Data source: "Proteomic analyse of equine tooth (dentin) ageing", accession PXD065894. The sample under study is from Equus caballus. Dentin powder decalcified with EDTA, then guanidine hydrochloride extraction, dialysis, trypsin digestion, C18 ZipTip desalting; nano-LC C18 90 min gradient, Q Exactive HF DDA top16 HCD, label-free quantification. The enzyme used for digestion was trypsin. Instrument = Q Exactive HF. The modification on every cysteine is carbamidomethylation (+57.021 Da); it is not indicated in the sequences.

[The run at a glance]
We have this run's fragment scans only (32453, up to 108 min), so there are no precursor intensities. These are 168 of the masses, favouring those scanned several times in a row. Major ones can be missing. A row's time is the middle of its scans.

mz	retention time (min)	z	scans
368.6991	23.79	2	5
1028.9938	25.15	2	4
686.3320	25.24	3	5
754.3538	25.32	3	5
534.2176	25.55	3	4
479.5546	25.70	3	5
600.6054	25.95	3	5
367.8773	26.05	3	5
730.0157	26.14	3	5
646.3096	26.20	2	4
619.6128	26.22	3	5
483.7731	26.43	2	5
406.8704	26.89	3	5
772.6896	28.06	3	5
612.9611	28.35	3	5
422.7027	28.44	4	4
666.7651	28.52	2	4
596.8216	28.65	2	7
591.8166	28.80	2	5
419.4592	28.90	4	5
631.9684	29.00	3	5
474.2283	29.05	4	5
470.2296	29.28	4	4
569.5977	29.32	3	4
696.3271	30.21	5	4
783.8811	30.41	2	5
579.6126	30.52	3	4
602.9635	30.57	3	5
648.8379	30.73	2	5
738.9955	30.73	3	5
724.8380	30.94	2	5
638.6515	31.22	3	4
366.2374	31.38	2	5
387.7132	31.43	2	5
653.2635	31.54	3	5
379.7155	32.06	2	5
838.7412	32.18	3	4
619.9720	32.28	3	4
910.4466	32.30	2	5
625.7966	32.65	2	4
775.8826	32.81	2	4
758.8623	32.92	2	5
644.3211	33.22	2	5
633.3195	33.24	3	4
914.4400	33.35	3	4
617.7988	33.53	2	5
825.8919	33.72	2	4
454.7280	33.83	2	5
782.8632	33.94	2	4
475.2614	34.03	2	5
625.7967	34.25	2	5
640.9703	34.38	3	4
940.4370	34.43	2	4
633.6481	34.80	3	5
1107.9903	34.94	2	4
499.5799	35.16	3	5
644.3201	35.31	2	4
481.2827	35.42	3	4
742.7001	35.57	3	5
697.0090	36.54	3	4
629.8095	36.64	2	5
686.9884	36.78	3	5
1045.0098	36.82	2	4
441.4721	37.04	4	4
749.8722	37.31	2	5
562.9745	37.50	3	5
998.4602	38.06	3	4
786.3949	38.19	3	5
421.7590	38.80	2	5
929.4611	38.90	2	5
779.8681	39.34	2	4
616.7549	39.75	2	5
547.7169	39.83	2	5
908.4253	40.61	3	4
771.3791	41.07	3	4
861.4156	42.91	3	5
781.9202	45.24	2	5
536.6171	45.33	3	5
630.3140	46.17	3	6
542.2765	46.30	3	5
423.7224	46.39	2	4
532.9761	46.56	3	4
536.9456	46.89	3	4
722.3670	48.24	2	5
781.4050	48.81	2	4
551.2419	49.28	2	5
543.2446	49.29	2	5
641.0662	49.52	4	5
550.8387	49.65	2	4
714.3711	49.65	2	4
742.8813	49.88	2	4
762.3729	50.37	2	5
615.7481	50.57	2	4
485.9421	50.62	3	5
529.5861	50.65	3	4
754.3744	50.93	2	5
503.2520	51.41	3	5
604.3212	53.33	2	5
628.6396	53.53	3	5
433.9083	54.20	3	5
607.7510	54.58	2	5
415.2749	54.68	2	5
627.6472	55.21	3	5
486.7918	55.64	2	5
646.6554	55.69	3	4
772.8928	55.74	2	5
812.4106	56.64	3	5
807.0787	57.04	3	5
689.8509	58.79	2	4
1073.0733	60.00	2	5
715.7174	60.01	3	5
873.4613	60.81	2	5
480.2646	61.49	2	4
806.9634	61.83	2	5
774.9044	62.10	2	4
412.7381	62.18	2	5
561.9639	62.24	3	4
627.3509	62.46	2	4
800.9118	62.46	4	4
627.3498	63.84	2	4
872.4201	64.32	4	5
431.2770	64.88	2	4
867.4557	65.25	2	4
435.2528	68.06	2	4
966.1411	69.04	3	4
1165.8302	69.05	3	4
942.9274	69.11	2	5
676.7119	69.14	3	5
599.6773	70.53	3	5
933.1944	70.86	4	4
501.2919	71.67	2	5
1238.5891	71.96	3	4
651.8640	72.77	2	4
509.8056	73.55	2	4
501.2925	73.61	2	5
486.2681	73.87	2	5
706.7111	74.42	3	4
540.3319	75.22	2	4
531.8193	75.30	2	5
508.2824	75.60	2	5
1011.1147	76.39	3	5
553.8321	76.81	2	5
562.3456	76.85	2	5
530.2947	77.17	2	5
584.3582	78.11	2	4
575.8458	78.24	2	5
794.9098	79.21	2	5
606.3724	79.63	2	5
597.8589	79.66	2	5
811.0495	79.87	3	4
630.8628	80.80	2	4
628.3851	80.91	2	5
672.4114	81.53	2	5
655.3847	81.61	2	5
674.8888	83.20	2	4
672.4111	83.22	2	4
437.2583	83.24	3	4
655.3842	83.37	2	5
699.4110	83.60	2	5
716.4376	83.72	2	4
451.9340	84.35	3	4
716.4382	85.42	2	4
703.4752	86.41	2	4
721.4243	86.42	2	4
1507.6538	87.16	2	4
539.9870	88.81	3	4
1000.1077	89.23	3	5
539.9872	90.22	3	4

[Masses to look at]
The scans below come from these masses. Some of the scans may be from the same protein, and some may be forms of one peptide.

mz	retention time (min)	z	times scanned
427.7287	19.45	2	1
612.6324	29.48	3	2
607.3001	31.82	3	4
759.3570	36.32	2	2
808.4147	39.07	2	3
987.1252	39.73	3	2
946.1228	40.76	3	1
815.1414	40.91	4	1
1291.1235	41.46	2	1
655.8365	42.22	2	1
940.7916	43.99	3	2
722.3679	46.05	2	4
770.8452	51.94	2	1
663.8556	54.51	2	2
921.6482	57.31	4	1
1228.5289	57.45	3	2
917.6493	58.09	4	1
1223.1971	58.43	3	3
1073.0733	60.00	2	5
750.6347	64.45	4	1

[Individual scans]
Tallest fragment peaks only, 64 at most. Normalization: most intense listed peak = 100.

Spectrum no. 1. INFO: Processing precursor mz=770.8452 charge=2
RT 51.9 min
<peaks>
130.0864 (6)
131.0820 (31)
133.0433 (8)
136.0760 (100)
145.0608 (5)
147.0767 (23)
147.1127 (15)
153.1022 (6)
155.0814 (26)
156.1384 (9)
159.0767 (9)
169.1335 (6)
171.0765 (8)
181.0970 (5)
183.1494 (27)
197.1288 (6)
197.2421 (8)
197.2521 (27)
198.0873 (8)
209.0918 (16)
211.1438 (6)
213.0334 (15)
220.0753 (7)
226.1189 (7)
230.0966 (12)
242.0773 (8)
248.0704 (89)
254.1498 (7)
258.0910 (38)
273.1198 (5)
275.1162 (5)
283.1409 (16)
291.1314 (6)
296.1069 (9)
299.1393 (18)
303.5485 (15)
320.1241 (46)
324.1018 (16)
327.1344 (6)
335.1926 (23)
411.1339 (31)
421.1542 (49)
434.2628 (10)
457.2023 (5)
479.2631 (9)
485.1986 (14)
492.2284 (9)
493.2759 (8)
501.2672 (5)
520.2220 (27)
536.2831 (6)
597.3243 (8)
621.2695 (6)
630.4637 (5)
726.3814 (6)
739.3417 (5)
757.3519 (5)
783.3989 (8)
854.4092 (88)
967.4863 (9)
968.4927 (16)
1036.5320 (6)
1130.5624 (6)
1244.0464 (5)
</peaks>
Interpreted peaks:
147.1127: y(1)
335.1926: y(3)
434.2628: y(4)
597.3243: y(5)
757.3519: y(6)
854.4092: y(7)
967.4863: y(8)
1130.5624: y(9)
248.0704: b(2)
411.1339: b(3)
130.0864: y(1)-NH3
739.3417: y(6)-H2O
220.0753: a(2)
421.1542: int. PCY
520.2220: int. PCYV
621.2695: int. PCYVT
133.0433: imm C(cam)
136.0760: imm Y
Possible sequences:
1. SCYYLPCYVTSK - 0.99

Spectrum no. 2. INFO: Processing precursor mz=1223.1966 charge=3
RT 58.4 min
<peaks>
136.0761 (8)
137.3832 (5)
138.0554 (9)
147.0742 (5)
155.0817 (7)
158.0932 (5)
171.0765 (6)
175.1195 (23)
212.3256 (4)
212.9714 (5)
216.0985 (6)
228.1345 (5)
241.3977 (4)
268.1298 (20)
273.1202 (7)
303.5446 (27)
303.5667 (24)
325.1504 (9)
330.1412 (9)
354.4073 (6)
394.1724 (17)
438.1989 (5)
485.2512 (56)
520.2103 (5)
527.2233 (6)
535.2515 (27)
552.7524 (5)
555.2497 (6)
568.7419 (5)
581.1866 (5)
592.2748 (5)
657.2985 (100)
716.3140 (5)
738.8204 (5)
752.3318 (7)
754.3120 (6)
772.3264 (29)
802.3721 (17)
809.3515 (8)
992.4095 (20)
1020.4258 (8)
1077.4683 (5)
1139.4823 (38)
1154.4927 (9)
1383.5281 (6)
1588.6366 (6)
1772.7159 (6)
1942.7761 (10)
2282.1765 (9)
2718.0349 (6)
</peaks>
Interpreted peaks:
175.1195: y(1)
485.2512: y(3)
657.2985: y(5)
772.3264: y(6)
992.4095: y(8)
1139.4823: y(9)
1588.6366: y(14)
1772.7159: y(16)
1942.7761: y(18)
1020.4258: y(19) 2+
273.1202: b(3)
330.1412: b(4)
158.0932: y(1)-NH3
754.3120: y(6)-H2O
527.2233: b(6)-H2O
752.3318: b(9)-H2O
809.3515: b(10)-H2O
1077.4683: b(13)-NH3
155.0817: int. GP
171.0765: int. GP(+15.99)
216.0985: int. SQ
268.1298: int. GP(+15.99)P
325.1504: int. GP(+15.99)PG
438.1989: int. PGP(+15.99)P(+15.99)G
535.2515: int. PGP(+15.99)P(+15.99)GP
136.0761: imm Y
Possible sequences:
1. GSQGSQGPAGP(+15.99)PGP(+15.99)P(+15.99)GPPGPP(+15.99)GPSGGGYDFGYDGDFYR - 0.15
2. GSQGSQGPAGP(+15.99)PGP(+15.99)PGPP(+15.99)GPP(+15.99)GPSGGGYDFGYDGDFYR - 0.15
3. GSQGSQGPAGP(+15.99)P(+15.99)GP(+15.99)PGPPGPP(+15.99)GPSGGGYDFGYDGDFYR - 0.05

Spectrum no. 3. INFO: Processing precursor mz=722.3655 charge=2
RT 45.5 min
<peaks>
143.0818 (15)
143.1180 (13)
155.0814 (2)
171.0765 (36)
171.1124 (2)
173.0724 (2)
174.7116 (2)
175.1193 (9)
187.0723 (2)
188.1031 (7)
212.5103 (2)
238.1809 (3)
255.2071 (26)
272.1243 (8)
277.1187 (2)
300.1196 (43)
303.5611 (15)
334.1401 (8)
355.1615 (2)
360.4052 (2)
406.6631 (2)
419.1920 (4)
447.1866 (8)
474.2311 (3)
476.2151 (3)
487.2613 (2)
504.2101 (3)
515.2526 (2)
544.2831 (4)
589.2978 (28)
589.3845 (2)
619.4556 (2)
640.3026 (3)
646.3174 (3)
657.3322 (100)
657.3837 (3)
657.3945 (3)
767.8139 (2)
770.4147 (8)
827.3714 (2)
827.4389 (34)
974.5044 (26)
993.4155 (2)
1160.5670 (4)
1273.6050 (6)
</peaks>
Interpreted peaks:
175.1193: y(1)
487.2613: y(5)
544.2831: y(6)
657.3322: y(7)
770.4147: y(8)
827.4389: y(9)
974.5044: y(10)
1160.5670: y(12)
1273.6050: y(13)
171.1124: b(2)
640.3026: y(7)-NH3
143.1180: a(2)
143.0818: int. P(+15.99)G-CO
171.0765: int. P(+15.99)G
187.0723: int. GE
277.1187: int. EF
300.1196: int. P(+15.99)GE
334.1401: int. GEF
355.1615: int. P(+15.99)GP(+15.99)A
447.1866: int. P(+15.99)GEF
504.2101: int. P(+15.99)GEFG
Possible sequences:
1. GLP(+15.99)GEFGLP(+15.99)GP(+15.99)AGAR - 0.75

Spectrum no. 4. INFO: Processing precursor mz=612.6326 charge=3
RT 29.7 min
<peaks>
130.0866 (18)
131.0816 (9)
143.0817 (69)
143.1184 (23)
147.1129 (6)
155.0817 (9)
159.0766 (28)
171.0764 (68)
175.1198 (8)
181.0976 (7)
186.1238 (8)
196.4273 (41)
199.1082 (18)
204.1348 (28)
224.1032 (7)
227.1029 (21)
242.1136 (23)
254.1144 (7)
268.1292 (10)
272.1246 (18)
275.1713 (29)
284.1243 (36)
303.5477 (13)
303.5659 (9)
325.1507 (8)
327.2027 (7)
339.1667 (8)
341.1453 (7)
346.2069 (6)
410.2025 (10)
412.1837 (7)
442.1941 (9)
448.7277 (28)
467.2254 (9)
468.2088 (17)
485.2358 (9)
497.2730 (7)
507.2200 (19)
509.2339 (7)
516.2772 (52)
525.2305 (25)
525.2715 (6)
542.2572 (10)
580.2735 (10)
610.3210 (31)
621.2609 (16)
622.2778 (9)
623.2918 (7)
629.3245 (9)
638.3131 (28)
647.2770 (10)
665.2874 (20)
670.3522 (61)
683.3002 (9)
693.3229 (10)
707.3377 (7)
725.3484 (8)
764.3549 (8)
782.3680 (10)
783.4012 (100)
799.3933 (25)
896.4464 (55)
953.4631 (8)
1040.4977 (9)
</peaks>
Interpreted peaks:
147.1129: y(1)
204.1348: y(2)
275.1713: y(3)
346.2069: y(4)
516.2772: y(6)
629.3245: y(7)
799.3933: y(9)
896.4464: y(10)
448.7277: y(10) 2+
953.4631: y(11)
1040.4977: y(12)
159.0766: b(2)
272.1246: b(3)
442.1941: b(5)
683.3002: b(8)
130.0866: y(1)-NH3
186.1238: y(2)-H2O
782.3680: y(9)-NH3
254.1144: b(3)-H2O
665.2874: b(8)-H2O
131.0816: a(2)
224.1032: int. GPS-H2O
242.1136: int. GPS
268.1292: int. P(+15.99)GP
284.1243: int. GP(+15.99)P(+15.99)
325.1507: int. GPP(+15.99)G
341.1453: int. GP(+15.99)P(+15.99)G
412.1837: int. P(+15.99)GPSG
468.2088: int. P(+15.99)P(+15.99)GPS
525.2305: int. P(+15.99)P(+15.99)GPSG
Possible sequences:
1. TGP(+15.99)P(+15.99)GPSGISGPP(+15.99)GP(+15.99)P(+15.99)GAAGK - 0.35
2. TGP(+15.99)P(+15.99)GPSGISGP(+15.99)P(+15.99)GPP(+15.99)GAAGK - 0.35

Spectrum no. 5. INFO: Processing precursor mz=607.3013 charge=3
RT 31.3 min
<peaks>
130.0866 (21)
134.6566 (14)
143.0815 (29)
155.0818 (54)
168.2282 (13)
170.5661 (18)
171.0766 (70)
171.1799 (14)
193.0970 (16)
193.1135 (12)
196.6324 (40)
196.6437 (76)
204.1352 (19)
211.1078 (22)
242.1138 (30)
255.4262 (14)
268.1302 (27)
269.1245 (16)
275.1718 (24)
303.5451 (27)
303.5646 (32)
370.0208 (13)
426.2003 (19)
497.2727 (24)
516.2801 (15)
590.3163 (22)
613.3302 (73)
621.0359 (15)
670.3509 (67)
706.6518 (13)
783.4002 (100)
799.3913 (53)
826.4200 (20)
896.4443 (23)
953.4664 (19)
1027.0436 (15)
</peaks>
Interpreted peaks:
204.1352: y(2)
275.1718: y(3)
516.2801: y(6)
613.3302: y(7)
670.3509: y(8)
783.4002: y(9)
896.4443: y(10)
953.4664: y(11)
426.2003: b(5)
130.0866: y(1)-NH3
242.1138: int. GPS
268.1302: int. GPP(+15.99)
Possible sequences:
1. TGPP(+15.99)GPSGISGP(+15.99)P(+15.99)GPP(+15.99)GAAGK - 0.35

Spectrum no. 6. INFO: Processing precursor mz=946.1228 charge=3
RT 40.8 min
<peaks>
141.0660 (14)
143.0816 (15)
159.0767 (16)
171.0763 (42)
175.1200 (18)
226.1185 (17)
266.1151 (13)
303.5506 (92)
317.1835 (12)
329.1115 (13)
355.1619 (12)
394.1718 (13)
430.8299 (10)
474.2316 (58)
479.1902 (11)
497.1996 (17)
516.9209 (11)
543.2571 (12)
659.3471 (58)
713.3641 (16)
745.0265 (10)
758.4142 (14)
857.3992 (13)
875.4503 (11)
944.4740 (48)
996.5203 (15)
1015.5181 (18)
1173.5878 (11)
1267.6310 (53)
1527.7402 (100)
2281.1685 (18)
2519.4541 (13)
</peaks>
Interpreted peaks:
175.1200: y(1)
474.2316: y(4)
659.3471: y(6)
758.4142: y(7)
944.4740: y(9)
1015.5181: y(10)
1173.5878: y(12)
1527.7402: y(16)
159.0767: a(2)
143.0816: int. P(+15.99)G-CO
171.0763: int. P(+15.99)G
226.1185: int. GPA
355.1619: int. P(+15.99)GP(+15.99)A
543.2571: int. PP(+15.99)GFQ
Possible sequences:
1. GEQGPAGPP(+15.99)GFQGLP(+15.99)GP(+15.99)AGTAGEVGKP(+15.99)GER - 0.35

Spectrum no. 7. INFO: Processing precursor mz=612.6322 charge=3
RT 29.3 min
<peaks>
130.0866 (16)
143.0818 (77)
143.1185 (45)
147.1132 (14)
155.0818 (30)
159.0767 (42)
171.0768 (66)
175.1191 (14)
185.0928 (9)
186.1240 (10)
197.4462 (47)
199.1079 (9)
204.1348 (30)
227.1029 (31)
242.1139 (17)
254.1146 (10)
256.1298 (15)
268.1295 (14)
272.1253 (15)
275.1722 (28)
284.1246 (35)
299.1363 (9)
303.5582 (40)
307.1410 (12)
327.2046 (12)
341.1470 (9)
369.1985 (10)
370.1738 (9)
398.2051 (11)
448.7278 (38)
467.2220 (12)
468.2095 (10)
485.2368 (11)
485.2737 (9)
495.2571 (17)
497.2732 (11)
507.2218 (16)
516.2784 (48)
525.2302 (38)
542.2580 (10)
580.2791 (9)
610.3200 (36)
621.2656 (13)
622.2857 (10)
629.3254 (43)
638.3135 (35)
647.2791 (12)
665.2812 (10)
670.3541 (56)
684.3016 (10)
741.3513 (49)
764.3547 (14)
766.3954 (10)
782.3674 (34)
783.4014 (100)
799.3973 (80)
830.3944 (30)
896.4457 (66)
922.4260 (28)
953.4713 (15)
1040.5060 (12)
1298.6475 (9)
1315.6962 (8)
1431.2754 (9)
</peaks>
Interpreted peaks:
147.1132: y(1)
204.1348: y(2)
275.1722: y(3)
516.2784: y(6)
629.3254: y(7)
799.3973: y(9)
896.4457: y(10)
448.7278: y(10) 2+
953.4713: y(11)
1040.5060: y(12)
159.0767: b(2)
272.1253: b(3)
130.0866: y(1)-NH3
186.1240: y(2)-H2O
782.3674: y(9)-NH3
254.1146: b(3)-H2O
922.4260: b(11)-H2O
242.1139: int. GPS
268.1295: int. P(+15.99)GP
284.1246: int. GP(+15.99)P(+15.99)
299.1363: int. GPSG
341.1470: int. GP(+15.99)P(+15.99)G
370.1738: int. P(+15.99)GAAG
468.2095: int. P(+15.99)P(+15.99)GPS
525.2302: int. P(+15.99)P(+15.99)GPSG
Possible sequences:
1. TGP(+15.99)P(+15.99)GPSGISGPP(+15.99)GP(+15.99)P(+15.99)GAAGK - 0.35
2. TGPP(+15.99)GP(+15.99)SGISGPP(+15.99)GP(+15.99)P(+15.99)GAAGK - 0.15
3. TGP(+15.99)P(+15.99)GPSGISGP(+15.99)P(+15.99)GPP(+15.99)GAAGK - 0.10
4. TGPP(+15.99)GP(+15.99)SGISGP(+15.99)P(+15.99)GPP(+15.99)GAAGK - 0.05

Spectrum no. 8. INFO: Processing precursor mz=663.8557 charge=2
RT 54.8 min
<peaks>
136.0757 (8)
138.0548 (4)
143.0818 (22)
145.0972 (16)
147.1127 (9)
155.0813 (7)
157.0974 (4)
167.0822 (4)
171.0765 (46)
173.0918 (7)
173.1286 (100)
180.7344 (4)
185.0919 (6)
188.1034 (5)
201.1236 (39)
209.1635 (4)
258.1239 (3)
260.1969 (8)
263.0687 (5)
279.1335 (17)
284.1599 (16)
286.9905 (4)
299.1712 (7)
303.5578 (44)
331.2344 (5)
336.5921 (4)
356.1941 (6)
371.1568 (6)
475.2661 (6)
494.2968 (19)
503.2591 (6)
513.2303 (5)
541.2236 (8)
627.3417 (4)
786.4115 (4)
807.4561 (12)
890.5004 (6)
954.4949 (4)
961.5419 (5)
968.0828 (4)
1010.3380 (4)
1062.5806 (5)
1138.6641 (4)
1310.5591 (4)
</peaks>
Interpreted peaks:
147.1127: y(1)
260.1969: y(2)
331.2344: y(3)
494.2968: y(4)
807.4561: y(7)
954.4949: y(8)
201.1236: b(2)
890.5004: y(8)-CH4SO
1062.5806: y(10)-CH4SO
284.1599: b(3)-H2O
173.1286: a(2)
145.0972: int. TA-CO
155.0813: int. TA-H2O
173.0918: int. TA
263.0687: int. M(+15.99)D
136.0757: imm Y
Possible sequences:
1. TVTAM(+15.99)DVVYALK - 0.90

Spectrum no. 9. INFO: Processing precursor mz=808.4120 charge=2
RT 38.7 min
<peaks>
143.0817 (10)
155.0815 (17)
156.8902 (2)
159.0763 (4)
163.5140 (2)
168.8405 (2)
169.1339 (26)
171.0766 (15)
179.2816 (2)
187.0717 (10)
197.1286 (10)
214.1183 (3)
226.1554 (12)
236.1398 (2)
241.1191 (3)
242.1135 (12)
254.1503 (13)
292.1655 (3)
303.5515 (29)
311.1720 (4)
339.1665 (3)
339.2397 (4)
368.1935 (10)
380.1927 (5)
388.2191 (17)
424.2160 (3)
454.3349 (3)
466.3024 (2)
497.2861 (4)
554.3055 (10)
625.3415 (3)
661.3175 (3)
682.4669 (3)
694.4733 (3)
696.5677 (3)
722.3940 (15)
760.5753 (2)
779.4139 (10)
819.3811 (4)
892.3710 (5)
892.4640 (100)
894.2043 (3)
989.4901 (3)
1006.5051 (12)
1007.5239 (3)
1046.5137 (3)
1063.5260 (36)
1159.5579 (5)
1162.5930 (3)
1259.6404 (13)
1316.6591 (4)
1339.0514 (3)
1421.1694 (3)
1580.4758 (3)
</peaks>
Interpreted peaks:
497.2861: y(5)
554.3055: y(6)
625.3415: y(7)
722.3940: y(8)
779.4139: y(9)
892.4640: y(10)
1006.5051: y(11)
1063.5260: y(12)
1162.5930: y(13)
1259.6404: y(14)
1316.6591: y(15)
187.0717: b(2)
989.4901: y(11)-NH3
339.1665: b(4)-H2O
159.0763: a(2)
143.0817: int. P(+15.99)G-CO
155.0815: int. GP
169.1339: int. PV-CO
171.0766: int. P(+15.99)G
197.1286: int. PV
254.1503: int. GPV
311.1720: int. GPVG
368.1935: int. PVGN
Possible sequences:
1. GELGPVGNP(+15.99)GPAGPAGPR - 0.90

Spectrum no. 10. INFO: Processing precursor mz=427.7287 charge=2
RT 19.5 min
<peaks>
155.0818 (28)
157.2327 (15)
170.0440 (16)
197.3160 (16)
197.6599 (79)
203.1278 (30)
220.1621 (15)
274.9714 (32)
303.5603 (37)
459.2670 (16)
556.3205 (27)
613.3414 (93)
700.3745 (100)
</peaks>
Interpreted peaks:
459.2670: y(4)
556.3205: y(5)
613.3414: y(6)
700.3745: y(7)
155.0818: b(2)
Possible sequences:
1. GPSGPQGVR - 0.99

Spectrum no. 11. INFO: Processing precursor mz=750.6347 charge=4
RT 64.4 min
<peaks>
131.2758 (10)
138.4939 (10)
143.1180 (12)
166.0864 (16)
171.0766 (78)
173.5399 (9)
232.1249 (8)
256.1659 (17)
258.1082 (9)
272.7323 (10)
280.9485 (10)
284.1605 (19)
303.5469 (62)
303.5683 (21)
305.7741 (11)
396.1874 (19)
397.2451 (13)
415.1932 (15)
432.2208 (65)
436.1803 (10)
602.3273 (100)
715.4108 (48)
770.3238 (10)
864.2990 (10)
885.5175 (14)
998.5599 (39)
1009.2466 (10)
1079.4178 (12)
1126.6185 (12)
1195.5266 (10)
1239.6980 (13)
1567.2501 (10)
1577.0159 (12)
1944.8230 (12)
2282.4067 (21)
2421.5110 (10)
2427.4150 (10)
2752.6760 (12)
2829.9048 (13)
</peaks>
Interpreted peaks:
432.2208: y(4)
602.3273: y(6)
715.4108: y(7)
885.5175: y(9)
998.5599: y(10)
1126.6185: y(12)
1239.6980: y(13)
171.0766: b(2)
258.1082: b(3)
770.3238: b(9)
1195.5266: b(14)
415.1932: y(4)-NH3
284.1605: int. P(+15.99)GI
396.1874: int. P(+15.99)GPQ
397.2451: int. P(+15.99)GIL
Possible sequences:
1. GP(+15.99)SGEPGTAGPP(+15.99)GTP(+15.99)GPQGLLGAP(+15.99)GILGLP(+15.99)GSR - 0.15
2. GPSGEP(+15.99)GTAGPP(+15.99)GTP(+15.99)GPQGLLGAP(+15.99)GILGLP(+15.99)GSR - 0.10
3. GP(+15.99)SGEP(+15.99)GTAGPPGTP(+15.99)GPQGLLGAP(+15.99)GILGLP(+15.99)GSR - 0.05

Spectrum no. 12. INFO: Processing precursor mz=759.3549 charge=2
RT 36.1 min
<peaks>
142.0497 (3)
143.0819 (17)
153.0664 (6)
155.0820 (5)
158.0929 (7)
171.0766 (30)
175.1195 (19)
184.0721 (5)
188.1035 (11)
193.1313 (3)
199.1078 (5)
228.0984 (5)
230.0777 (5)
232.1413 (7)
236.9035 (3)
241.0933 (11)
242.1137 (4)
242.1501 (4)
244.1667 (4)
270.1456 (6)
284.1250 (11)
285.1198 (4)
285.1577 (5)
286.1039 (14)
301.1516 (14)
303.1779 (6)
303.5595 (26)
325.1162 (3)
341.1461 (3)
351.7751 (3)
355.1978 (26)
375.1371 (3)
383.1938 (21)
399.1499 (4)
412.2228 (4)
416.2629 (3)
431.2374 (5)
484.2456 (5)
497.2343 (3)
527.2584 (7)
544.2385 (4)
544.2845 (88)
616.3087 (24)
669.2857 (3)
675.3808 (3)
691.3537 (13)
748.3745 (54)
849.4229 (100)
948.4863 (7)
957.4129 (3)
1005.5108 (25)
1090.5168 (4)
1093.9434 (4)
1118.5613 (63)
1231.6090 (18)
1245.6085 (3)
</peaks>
Interpreted peaks:
175.1195: y(1)
232.1413: y(2)
303.1779: y(3)
431.2374: y(5)
544.2845: y(6)
691.3537: y(7)
748.3745: y(8)
849.4229: y(9)
948.4863: y(10)
1005.5108: y(11)
1118.5613: y(12)
1231.6090: y(13)
616.3087: y(13) 2+
230.0777: b(3)
669.2857: b(8)
158.0929: y(1)-NH3
527.2584: y(6)-NH3
143.0819: int. AA
171.0766: int. GP(+15.99)
228.0984: int. GGP(+15.99)
242.1137: int. P(+15.99)GA
270.1456: int. P(+15.99)GV
284.1250: int. GP(+15.99)P(+15.99)
341.1461: int. GGP(+15.99)P(+15.99)
383.1938: int. P(+15.99)P(+15.99)GV
Possible sequences:
1. GDGGP(+15.99)P(+15.99)GVTGFP(+15.99)GAAGR - 0.90

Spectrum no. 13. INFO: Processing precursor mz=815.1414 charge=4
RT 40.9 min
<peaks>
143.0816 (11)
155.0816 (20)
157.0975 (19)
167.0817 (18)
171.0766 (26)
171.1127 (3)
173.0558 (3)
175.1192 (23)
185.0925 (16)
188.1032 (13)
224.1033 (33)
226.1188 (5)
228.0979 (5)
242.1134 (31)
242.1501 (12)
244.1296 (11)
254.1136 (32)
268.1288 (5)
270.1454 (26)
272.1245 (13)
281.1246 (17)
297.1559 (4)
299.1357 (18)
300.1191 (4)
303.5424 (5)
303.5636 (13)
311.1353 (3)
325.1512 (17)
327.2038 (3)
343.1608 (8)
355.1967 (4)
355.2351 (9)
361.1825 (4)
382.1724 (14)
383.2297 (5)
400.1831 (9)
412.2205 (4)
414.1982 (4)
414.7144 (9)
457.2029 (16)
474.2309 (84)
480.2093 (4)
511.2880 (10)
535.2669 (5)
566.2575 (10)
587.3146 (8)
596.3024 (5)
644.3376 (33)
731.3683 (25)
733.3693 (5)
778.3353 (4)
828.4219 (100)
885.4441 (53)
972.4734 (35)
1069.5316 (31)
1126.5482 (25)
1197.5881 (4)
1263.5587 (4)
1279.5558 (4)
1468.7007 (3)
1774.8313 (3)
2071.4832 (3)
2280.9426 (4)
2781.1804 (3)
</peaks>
Interpreted peaks:
175.1192: y(1)
361.1825: y(3)
474.2309: y(4)
587.3146: y(5)
644.3376: y(6)
731.3683: y(7)
828.4219: y(8)
414.7144: y(8) 2+
885.4441: y(9)
972.4734: y(10)
1069.5316: y(11)
535.2669: y(11) 2+
1126.5482: y(12)
1197.5881: y(13)
1468.7007: y(16)
155.0816: b(2)
242.1134: b(3)
299.1357: b(4)
566.2575: b(7)
1279.5558: b(14)
457.2029: y(4)-NH3
224.1033: b(3)-H2O
281.1246: b(4)-H2O
143.0816: int. P(+15.99)G-CO
157.0975: int. GV
167.0817: int. PS-H2O
171.0766: int. P(+15.99)G
171.1127: int. LG
173.0558: int. DG
185.0925: int. PS
226.1188: int. AGP
242.1501: int. LGA
254.1136: int. P(+15.99)GT-H2O
268.1288: int. GPP(+15.99)
270.1454: int. P(+15.99)GV
272.1245: int. P(+15.99)GT
300.1191: int. GEP(+15.99)
325.1512: int. GPP(+15.99)G
327.2038: int. GVLG
343.1608: int. AP(+15.99)GT
355.1967: int. LGAP(+15.99)
383.2297: int. P(+15.99)GVL
400.1831: int. P(+15.99)GTAG
511.2880: int. P(+15.99)GVLGA
Possible sequences:
1. GPSGPP(+15.99)GP(+15.99)DGNKGEP(+15.99)GVLGAP(+15.99)GTAGPSGPSGLP(+15.99)GER - 0.65

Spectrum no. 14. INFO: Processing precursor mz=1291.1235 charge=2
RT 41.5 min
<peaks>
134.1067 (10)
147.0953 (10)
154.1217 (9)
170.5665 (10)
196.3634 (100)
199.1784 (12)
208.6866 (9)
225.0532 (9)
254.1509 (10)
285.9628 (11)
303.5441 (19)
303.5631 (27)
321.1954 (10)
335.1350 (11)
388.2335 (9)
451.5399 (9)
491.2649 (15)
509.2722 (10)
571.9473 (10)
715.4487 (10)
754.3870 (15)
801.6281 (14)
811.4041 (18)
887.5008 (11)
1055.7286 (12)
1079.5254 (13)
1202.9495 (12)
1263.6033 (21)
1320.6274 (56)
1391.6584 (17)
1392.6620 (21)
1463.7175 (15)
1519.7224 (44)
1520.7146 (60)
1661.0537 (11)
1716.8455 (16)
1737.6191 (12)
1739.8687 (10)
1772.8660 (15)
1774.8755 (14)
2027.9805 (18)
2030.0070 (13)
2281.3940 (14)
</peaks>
Interpreted peaks:
754.3870: y(8)
811.4041: y(9)
1079.5254: y(12)
1263.6033: y(14)
1320.6274: y(15)
1391.6584: y(16)
1519.7224: y(18)
1772.8660: y(21)
2027.9805: y(24)
254.1509: int. GPV
509.2722: int. PVGPTG
1392.6620: y(16) isotope
1520.7146: y(18) isotope
Possible sequences:
1. GENGPVGPTGPVGAAGPSGPNGPP(+15.99)GPAGSR - 0.35

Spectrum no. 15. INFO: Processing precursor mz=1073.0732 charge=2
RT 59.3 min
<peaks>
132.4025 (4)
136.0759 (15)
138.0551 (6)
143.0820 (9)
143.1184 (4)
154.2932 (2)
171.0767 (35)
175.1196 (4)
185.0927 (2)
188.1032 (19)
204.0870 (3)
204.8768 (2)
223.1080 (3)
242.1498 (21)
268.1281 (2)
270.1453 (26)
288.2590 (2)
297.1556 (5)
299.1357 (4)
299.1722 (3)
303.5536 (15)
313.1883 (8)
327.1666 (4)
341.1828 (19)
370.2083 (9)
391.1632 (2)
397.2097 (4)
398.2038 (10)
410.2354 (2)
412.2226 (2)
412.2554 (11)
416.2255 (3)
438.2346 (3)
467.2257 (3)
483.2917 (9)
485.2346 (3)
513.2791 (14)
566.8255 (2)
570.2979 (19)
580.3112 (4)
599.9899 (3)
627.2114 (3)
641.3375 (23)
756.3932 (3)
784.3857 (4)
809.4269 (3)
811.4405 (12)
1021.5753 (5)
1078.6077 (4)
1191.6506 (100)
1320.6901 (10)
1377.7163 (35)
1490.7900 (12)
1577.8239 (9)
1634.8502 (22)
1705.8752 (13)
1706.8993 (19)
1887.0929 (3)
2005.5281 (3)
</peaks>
Interpreted peaks:
175.1196: y(1)
416.2255: y(4)
513.2791: y(5)
570.2979: y(6)
641.3375: y(7)
811.4405: y(9)
1021.5753: y(11)
1078.6077: y(12)
1191.6506: y(13)
1320.6901: y(14)
1377.7163: y(15)
1490.7900: y(16)
1577.8239: y(17)
1634.8502: y(18)
1705.8752: y(19)
341.1828: b(4)
809.4269: y(18)-NH3 2+
143.1184: a(2)
313.1883: a(4)
143.0820: int. P(+15.99)G-CO
171.0767: int. P(+15.99)G
242.1498: int. GIA
268.1281: int. P(+15.99)GP
270.1453: int. P(+15.99)GV
299.1722: int. GIAG
398.2038: int. P(+15.99)GVAG
438.2346: int. P(+15.99)GPLG
485.2346: int. P(+15.99)GVAGS
Possible sequences:
1. GLP(+15.99)GVAGSLGEP(+15.99)GPLGIAGPP(+15.99)GAR - 0.70

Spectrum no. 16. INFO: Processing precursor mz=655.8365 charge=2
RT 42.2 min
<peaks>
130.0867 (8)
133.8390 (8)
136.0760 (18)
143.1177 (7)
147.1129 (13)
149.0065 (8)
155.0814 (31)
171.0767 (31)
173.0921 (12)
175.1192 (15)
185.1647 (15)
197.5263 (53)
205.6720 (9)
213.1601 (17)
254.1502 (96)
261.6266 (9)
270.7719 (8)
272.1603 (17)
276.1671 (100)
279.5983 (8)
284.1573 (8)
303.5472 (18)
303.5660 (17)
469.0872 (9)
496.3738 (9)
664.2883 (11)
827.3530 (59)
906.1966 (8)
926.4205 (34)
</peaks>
Interpreted peaks:
175.1192: y(1)
276.1671: y(2)
664.2883: y(6)
827.3530: y(7)
926.4205: y(8)
173.0921: b(2)
272.1603: b(3)
155.0814: b(2)-H2O
254.1502: b(3)-H2O
185.1647: int. VL-CO
213.1601: int. VL
136.0760: imm Y
Possible sequences:
1. ATVLVYASDDTR - 0.99

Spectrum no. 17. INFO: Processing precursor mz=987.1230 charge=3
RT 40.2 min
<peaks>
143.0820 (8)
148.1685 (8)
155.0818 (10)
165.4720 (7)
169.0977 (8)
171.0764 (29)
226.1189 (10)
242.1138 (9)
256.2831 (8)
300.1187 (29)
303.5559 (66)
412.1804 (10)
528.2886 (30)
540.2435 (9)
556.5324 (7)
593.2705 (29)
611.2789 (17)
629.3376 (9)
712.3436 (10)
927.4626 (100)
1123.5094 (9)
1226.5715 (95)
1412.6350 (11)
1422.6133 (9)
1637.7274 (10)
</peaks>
Interpreted peaks:
528.2886: y(6)
629.3376: y(7)
927.4626: y(10)
1226.5715: y(13)
1412.6350: y(15)
1637.7274: y(18)
155.0818: b(2)
540.2435: b(7)
611.2789: b(8)
593.2705: b(8)-H2O
143.0820: int. P(+15.99)G-CO
169.0977: int. AP
171.0764: int. P(+15.99)G
226.1189: int. PQ
242.1138: int. P(+15.99)GA
300.1187: int. GEP(+15.99)
Possible sequences:
1. GPP(+15.99)GASGAPGPQGFQGPAGEP(+15.99)GEP(+15.99)GQTGPAGAR - 0.35
2. GP(+15.99)PGASGAPGPQGFQGPAGEP(+15.99)GEP(+15.99)GQTGPAGAR - 0.05

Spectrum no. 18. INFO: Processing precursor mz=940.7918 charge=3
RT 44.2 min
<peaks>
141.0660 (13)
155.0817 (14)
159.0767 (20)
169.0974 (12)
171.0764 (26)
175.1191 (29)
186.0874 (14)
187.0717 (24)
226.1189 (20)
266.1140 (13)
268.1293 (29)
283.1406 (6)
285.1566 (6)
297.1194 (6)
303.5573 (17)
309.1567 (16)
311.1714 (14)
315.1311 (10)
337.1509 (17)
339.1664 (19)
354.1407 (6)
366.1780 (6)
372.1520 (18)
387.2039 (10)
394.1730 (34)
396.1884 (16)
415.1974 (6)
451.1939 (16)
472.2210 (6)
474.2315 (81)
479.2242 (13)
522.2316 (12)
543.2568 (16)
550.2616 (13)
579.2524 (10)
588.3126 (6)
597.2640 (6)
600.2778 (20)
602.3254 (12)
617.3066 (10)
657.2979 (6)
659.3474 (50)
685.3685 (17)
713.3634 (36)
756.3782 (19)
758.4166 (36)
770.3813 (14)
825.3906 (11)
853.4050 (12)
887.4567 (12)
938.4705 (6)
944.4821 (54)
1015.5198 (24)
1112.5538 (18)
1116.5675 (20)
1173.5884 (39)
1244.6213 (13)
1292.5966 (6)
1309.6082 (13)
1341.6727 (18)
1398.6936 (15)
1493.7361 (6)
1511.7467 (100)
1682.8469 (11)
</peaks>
Interpreted peaks:
175.1191: y(1)
474.2315: y(4)
602.3254: y(5)
659.3474: y(6)
758.4166: y(7)
887.4567: y(8)
944.4821: y(9)
1015.5198: y(10)
1116.5675: y(11)
1173.5884: y(12)
1244.6213: y(13)
1341.6727: y(14)
1398.6936: y(15)
1511.7467: y(16)
756.3782: y(16) 2+
1112.5538: y(23) 2+
187.0717: b(2)
315.1311: b(3)
372.1520: b(4)
597.2640: b(7)
1309.6082: b(14)
1493.7361: y(16)-H2O
297.1194: b(3)-H2O
354.1407: b(4)-H2O
451.1939: b(5)-H2O
522.2316: b(6)-H2O
579.2524: b(7)-H2O
1292.5966: b(14)-NH3
159.0767: a(2)
155.0817: int. GP
169.0974: int. PA
171.0764: int. P(+15.99)G
186.0874: int. QG
226.1189: int. GPA
268.1293: int. GPP(+15.99)
283.1406: int. QGP
339.1664: int. AGPP(+15.99)
396.1884: int. P(+15.99)GPAG
415.1974: int. PP(+15.99)GF
543.2568: int. PP(+15.99)GFQ
600.2778: int. PP(+15.99)GFQG
Possible sequences:
1. GEQGPAGPP(+15.99)GFQGLP(+15.99)GPAGTAGEVGKP(+15.99)GER - 0.70

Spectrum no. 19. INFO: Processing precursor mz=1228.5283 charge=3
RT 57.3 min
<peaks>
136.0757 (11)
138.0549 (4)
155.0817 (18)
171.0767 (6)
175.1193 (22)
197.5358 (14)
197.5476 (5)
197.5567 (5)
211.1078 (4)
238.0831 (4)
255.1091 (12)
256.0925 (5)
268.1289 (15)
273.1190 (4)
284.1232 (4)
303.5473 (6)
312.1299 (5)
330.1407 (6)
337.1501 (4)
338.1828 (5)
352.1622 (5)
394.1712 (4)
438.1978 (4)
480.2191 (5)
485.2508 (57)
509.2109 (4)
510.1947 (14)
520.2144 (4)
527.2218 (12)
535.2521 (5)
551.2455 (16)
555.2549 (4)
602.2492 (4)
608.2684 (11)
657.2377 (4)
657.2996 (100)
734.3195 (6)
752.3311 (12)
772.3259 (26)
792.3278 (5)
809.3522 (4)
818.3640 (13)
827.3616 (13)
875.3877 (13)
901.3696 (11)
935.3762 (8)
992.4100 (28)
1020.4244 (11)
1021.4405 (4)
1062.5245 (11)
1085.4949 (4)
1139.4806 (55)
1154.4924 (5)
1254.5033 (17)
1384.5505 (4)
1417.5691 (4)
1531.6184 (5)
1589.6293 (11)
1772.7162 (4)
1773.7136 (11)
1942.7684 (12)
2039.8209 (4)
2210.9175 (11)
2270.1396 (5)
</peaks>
Interpreted peaks:
175.1193: y(1)
338.1828: y(2)
485.2508: y(3)
657.2996: y(5)
772.3259: y(6)
992.4100: y(8)
1139.4806: y(9)
1254.5033: y(10)
1417.5691: y(11)
1531.6184: y(13)
1772.7162: y(16)
2039.8209: y(19)
1020.4244: y(19) 2+
273.1190: b(3)
330.1407: b(4)
602.2492: b(7)
827.3616: b(10)
255.1091: b(3)-H2O
256.0925: b(3)-NH3
312.1299: b(4)-H2O
527.2218: b(6)-H2O
752.3311: b(9)-H2O
809.3522: b(10)-H2O
155.0817: int. GP
171.0767: int. GP(+15.99)
211.1078: int. PP(+15.99)
268.1289: int. P(+15.99)GP
284.1232: int. GP(+15.99)P(+15.99)
438.1978: int. P(+15.99)GPP(+15.99)G
535.2521: int. P(+15.99)GPP(+15.99)GP
551.2455: int. P(+15.99)P(+15.99)GPP(+15.99)G
136.0757: imm Y
Possible sequences:
1. GSQGSQGPAGP(+15.99)P(+15.99)GPP(+15.99)GPP(+15.99)GPP(+15.99)GPSGGGYDFGYDGDFYR - 0.15
2. GSQGSQGPAGPP(+15.99)GP(+15.99)P(+15.99)GPP(+15.99)GPP(+15.99)GPSGGGYDFGYDGDFYR - 0.15

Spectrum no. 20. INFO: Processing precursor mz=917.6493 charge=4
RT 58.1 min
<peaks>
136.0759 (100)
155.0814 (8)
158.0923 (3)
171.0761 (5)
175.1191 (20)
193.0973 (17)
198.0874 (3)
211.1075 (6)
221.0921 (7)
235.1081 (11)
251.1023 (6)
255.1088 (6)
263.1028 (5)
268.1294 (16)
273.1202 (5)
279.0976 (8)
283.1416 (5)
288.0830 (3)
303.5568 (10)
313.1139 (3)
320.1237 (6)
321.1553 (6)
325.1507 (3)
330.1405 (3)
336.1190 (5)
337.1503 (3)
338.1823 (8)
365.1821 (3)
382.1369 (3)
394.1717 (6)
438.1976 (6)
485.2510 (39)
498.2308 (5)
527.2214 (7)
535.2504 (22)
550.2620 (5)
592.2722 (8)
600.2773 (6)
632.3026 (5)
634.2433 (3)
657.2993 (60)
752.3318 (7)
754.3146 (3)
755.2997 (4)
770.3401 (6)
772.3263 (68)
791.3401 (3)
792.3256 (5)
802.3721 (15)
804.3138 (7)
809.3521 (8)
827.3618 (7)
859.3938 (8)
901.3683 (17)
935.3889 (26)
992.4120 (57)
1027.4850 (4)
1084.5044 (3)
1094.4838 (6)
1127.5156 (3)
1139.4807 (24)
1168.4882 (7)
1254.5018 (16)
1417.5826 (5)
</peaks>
Interpreted peaks:
175.1191: y(1)
338.1823: y(2)
485.2510: y(3)
600.2773: y(4)
657.2993: y(5)
772.3263: y(6)
935.3889: y(7)
992.4120: y(8)
1139.4807: y(9)
1254.5018: y(10)
1417.5826: y(11)
273.1202: b(3)
330.1405: b(4)
770.3401: b(9)
827.3618: b(10)
1094.4838: b(13)
158.0923: y(1)-NH3
321.1553: y(2)-NH3
754.3146: y(6)-H2O
755.2997: y(6)-NH3
255.1088: b(3)-H2O
313.1139: b(4)-NH3
527.2214: b(6)-H2O
752.3318: b(9)-H2O
809.3521: b(10)-H2O
155.0814: int. GP
171.0761: int. P(+15.99)G
193.0973: int. GY-CO
211.1075: int. PP(+15.99)
221.0921: int. GY
235.1081: int. DF-CO
251.1023: int. YD-CO
263.1028: int. DF
268.1294: int. GPP(+15.99)
279.0976: int. YD
283.1416: int. QGP
288.0830: int. DGD
320.1237: int. DFG
325.1507: int. GPP(+15.99)G
336.1190: int. GYD
365.1821: int. P(+15.99)GPP
535.2504: int. P(+15.99)P(+15.99)GPPG
136.0759: imm Y
Possible sequences:
1. GSQGSQGPAGPP(+15.99)GP(+15.99)P(+15.99)GPPGPP(+15.99)GPSGGGYDFGYDGDFYR - 0.10
2. GSQGSQGPAGPP(+15.99)GP(+15.99)PGPP(+15.99)GPP(+15.99)GPSGGGYDFGYDGDFYR - 0.10
3. GSQGSQGPAGPP(+15.99)GPP(+15.99)GP(+15.99)PGPP(+15.99)GPSGGGYDFGYDGDFYR - 0.10
4. GSQGSQGPAGPP(+15.99)GPPGP(+15.99)P(+15.99)GPP(+15.99)GPSGGGYDFGYDGDFYR - 0.10

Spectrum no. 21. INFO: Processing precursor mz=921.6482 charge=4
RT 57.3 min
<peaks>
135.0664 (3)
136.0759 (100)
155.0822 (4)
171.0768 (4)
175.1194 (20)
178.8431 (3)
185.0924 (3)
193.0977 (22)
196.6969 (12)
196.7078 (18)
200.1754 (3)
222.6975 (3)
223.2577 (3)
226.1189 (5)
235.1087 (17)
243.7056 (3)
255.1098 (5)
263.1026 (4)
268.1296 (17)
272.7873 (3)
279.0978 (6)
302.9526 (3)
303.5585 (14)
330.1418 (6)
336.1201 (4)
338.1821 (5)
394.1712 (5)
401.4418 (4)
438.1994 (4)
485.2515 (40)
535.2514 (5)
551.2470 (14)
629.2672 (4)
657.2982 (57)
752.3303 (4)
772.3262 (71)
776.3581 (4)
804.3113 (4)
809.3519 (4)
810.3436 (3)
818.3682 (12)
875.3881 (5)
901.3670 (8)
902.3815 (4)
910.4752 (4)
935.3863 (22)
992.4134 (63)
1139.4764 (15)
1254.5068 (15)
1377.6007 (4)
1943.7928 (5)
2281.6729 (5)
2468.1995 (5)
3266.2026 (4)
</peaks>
Interpreted peaks:
175.1194: y(1)
338.1821: y(2)
485.2515: y(3)
657.2982: y(5)
772.3262: y(6)
935.3863: y(7)
992.4134: y(8)
1139.4764: y(9)
1254.5068: y(10)
330.1418: b(4)
1377.6007: b(16)
255.1098: b(3)-H2O
752.3303: b(9)-H2O
809.3519: b(10)-H2O
810.3436: b(10)-NH3
155.0822: int. GP
171.0768: int. GP(+15.99)
185.0924: int. PS
226.1189: int. GPA
235.1087: int. DF-CO
263.1026: int. DF
268.1296: int. P(+15.99)GP
279.0978: int. YD
336.1201: int. GYD
438.1994: int. P(+15.99)GPP(+15.99)G
535.2514: int. P(+15.99)P(+15.99)GPPG
551.2470: int. P(+15.99)P(+15.99)GPP(+15.99)G
136.0759: imm Y
Possible sequences:
1. GSQGSQGPAGP(+15.99)P(+15.99)GPP(+15.99)GP(+15.99)P(+15.99)GPPGPSGGGYDFGYDGDFYR - 0.35

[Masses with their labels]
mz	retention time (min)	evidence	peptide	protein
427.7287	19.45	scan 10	GPSGPQGVR	COL1A2
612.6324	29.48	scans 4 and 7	TGP(+15.99)P(+15.99)GPSGISGPP(+15.99)GP(+15.99)P(+15.99)GAAGK (only a guess)	COL1A2, if the peptide is right
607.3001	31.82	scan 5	TGPP(+15.99)GPSGISGP(+15.99)P(+15.99)GPP(+15.99)GAAGK (only a guess)	COL1A2, if the peptide is right
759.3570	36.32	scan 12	GDGGP(+15.99)P(+15.99)GVTGFP(+15.99)GAAGR	COL1A2
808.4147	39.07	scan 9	GELGPVGNP(+15.99)GPAGPAGPR	COL1A2
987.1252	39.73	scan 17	GPP(+15.99)GASGAPGPQGFQGPAGEP(+15.99)GEP(+15.99)GQTGPAGAR (only a guess)	COL1A2, if the peptide is right
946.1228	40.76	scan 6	GEQGPAGPP(+15.99)GFQGLP(+15.99)GP(+15.99)AGTAGEVGKP(+15.99)GER (only a guess)	COL1A2, if the peptide is right
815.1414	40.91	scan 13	GPSGPP(+15.99)GP(+15.99)DGNKGEP(+15.99)GVLGAP(+15.99)GTAGPSGPSGLP(+15.99)GER (uncertain)	COL1A2, if the peptide is right
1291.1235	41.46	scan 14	GENGPVGPTGPVGAAGPSGPNGPP(+15.99)GPAGSR (only a guess)	COL1A2, if the peptide is right
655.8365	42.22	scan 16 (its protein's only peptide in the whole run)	ATVLVYASDDTR	IDUA (rests on one peptide)
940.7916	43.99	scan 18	GEQGPAGPP(+15.99)GFQGLP(+15.99)GPAGTAGEVGKP(+15.99)GER (uncertain)	COL1A2, if the peptide is right
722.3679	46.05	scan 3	GLP(+15.99)GEFGLP(+15.99)GP(+15.99)AGAR (uncertain)	COL1A2, if the peptide is right
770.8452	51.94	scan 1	SCYYLPCYVTSK	TIMP3
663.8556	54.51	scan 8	TVTAM(+15.99)DVVYALK	Histone H4 (A0A9L0RSJ9)
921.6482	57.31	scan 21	GSQGSQGPAGP(+15.99)P(+15.99)GPP(+15.99)GP(+15.99)P(+15.99)GPPGPSGGGYDFGYDGDFYR (only a guess)	COL1A2, if the peptide is right
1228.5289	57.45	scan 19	GSQGSQGPAGP(+15.99)P(+15.99)GPP(+15.99)GPP(+15.99)GPP(+15.99)GPSGGGYDFGYDGDFYR (only a guess)	COL1A2, if the peptide is right
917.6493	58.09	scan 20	GSQGSQGPAGPP(+15.99)GP(+15.99)P(+15.99)GPPGPP(+15.99)GPSGGGYDFGYDGDFYR (only a guess)	COL1A2, if the peptide is right
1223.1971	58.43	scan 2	GSQGSQGPAGP(+15.99)PGP(+15.99)P(+15.99)GPPGPP(+15.99)GPSGGGYDFGYDGDFYR (only a guess)	COL1A2, if the peptide is right
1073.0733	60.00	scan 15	GLP(+15.99)GVAGSLGEP(+15.99)GPLGIAGPP(+15.99)GAR (uncertain)	COL1A2, if the peptide is right
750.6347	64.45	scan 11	GP(+15.99)SGEPGTAGPP(+15.99)GTP(+15.99)GPQGLLGAP(+15.99)GILGLP(+15.99)GSR (only a guess)	COL1A2, if the peptide is right

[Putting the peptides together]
- Scans 9, 10 and 12: 3 peptides of Collagen type I alpha 2 chain (COL1A2, F6RTI8). These scans cover residues 263-280, 776-792 and 995-1003 of its 1364 residues. Scans 2, 3, 4, 5, 6, 7, 11, 13, 14, 15, 17, 18, 19, 20 and 21 may belong here too.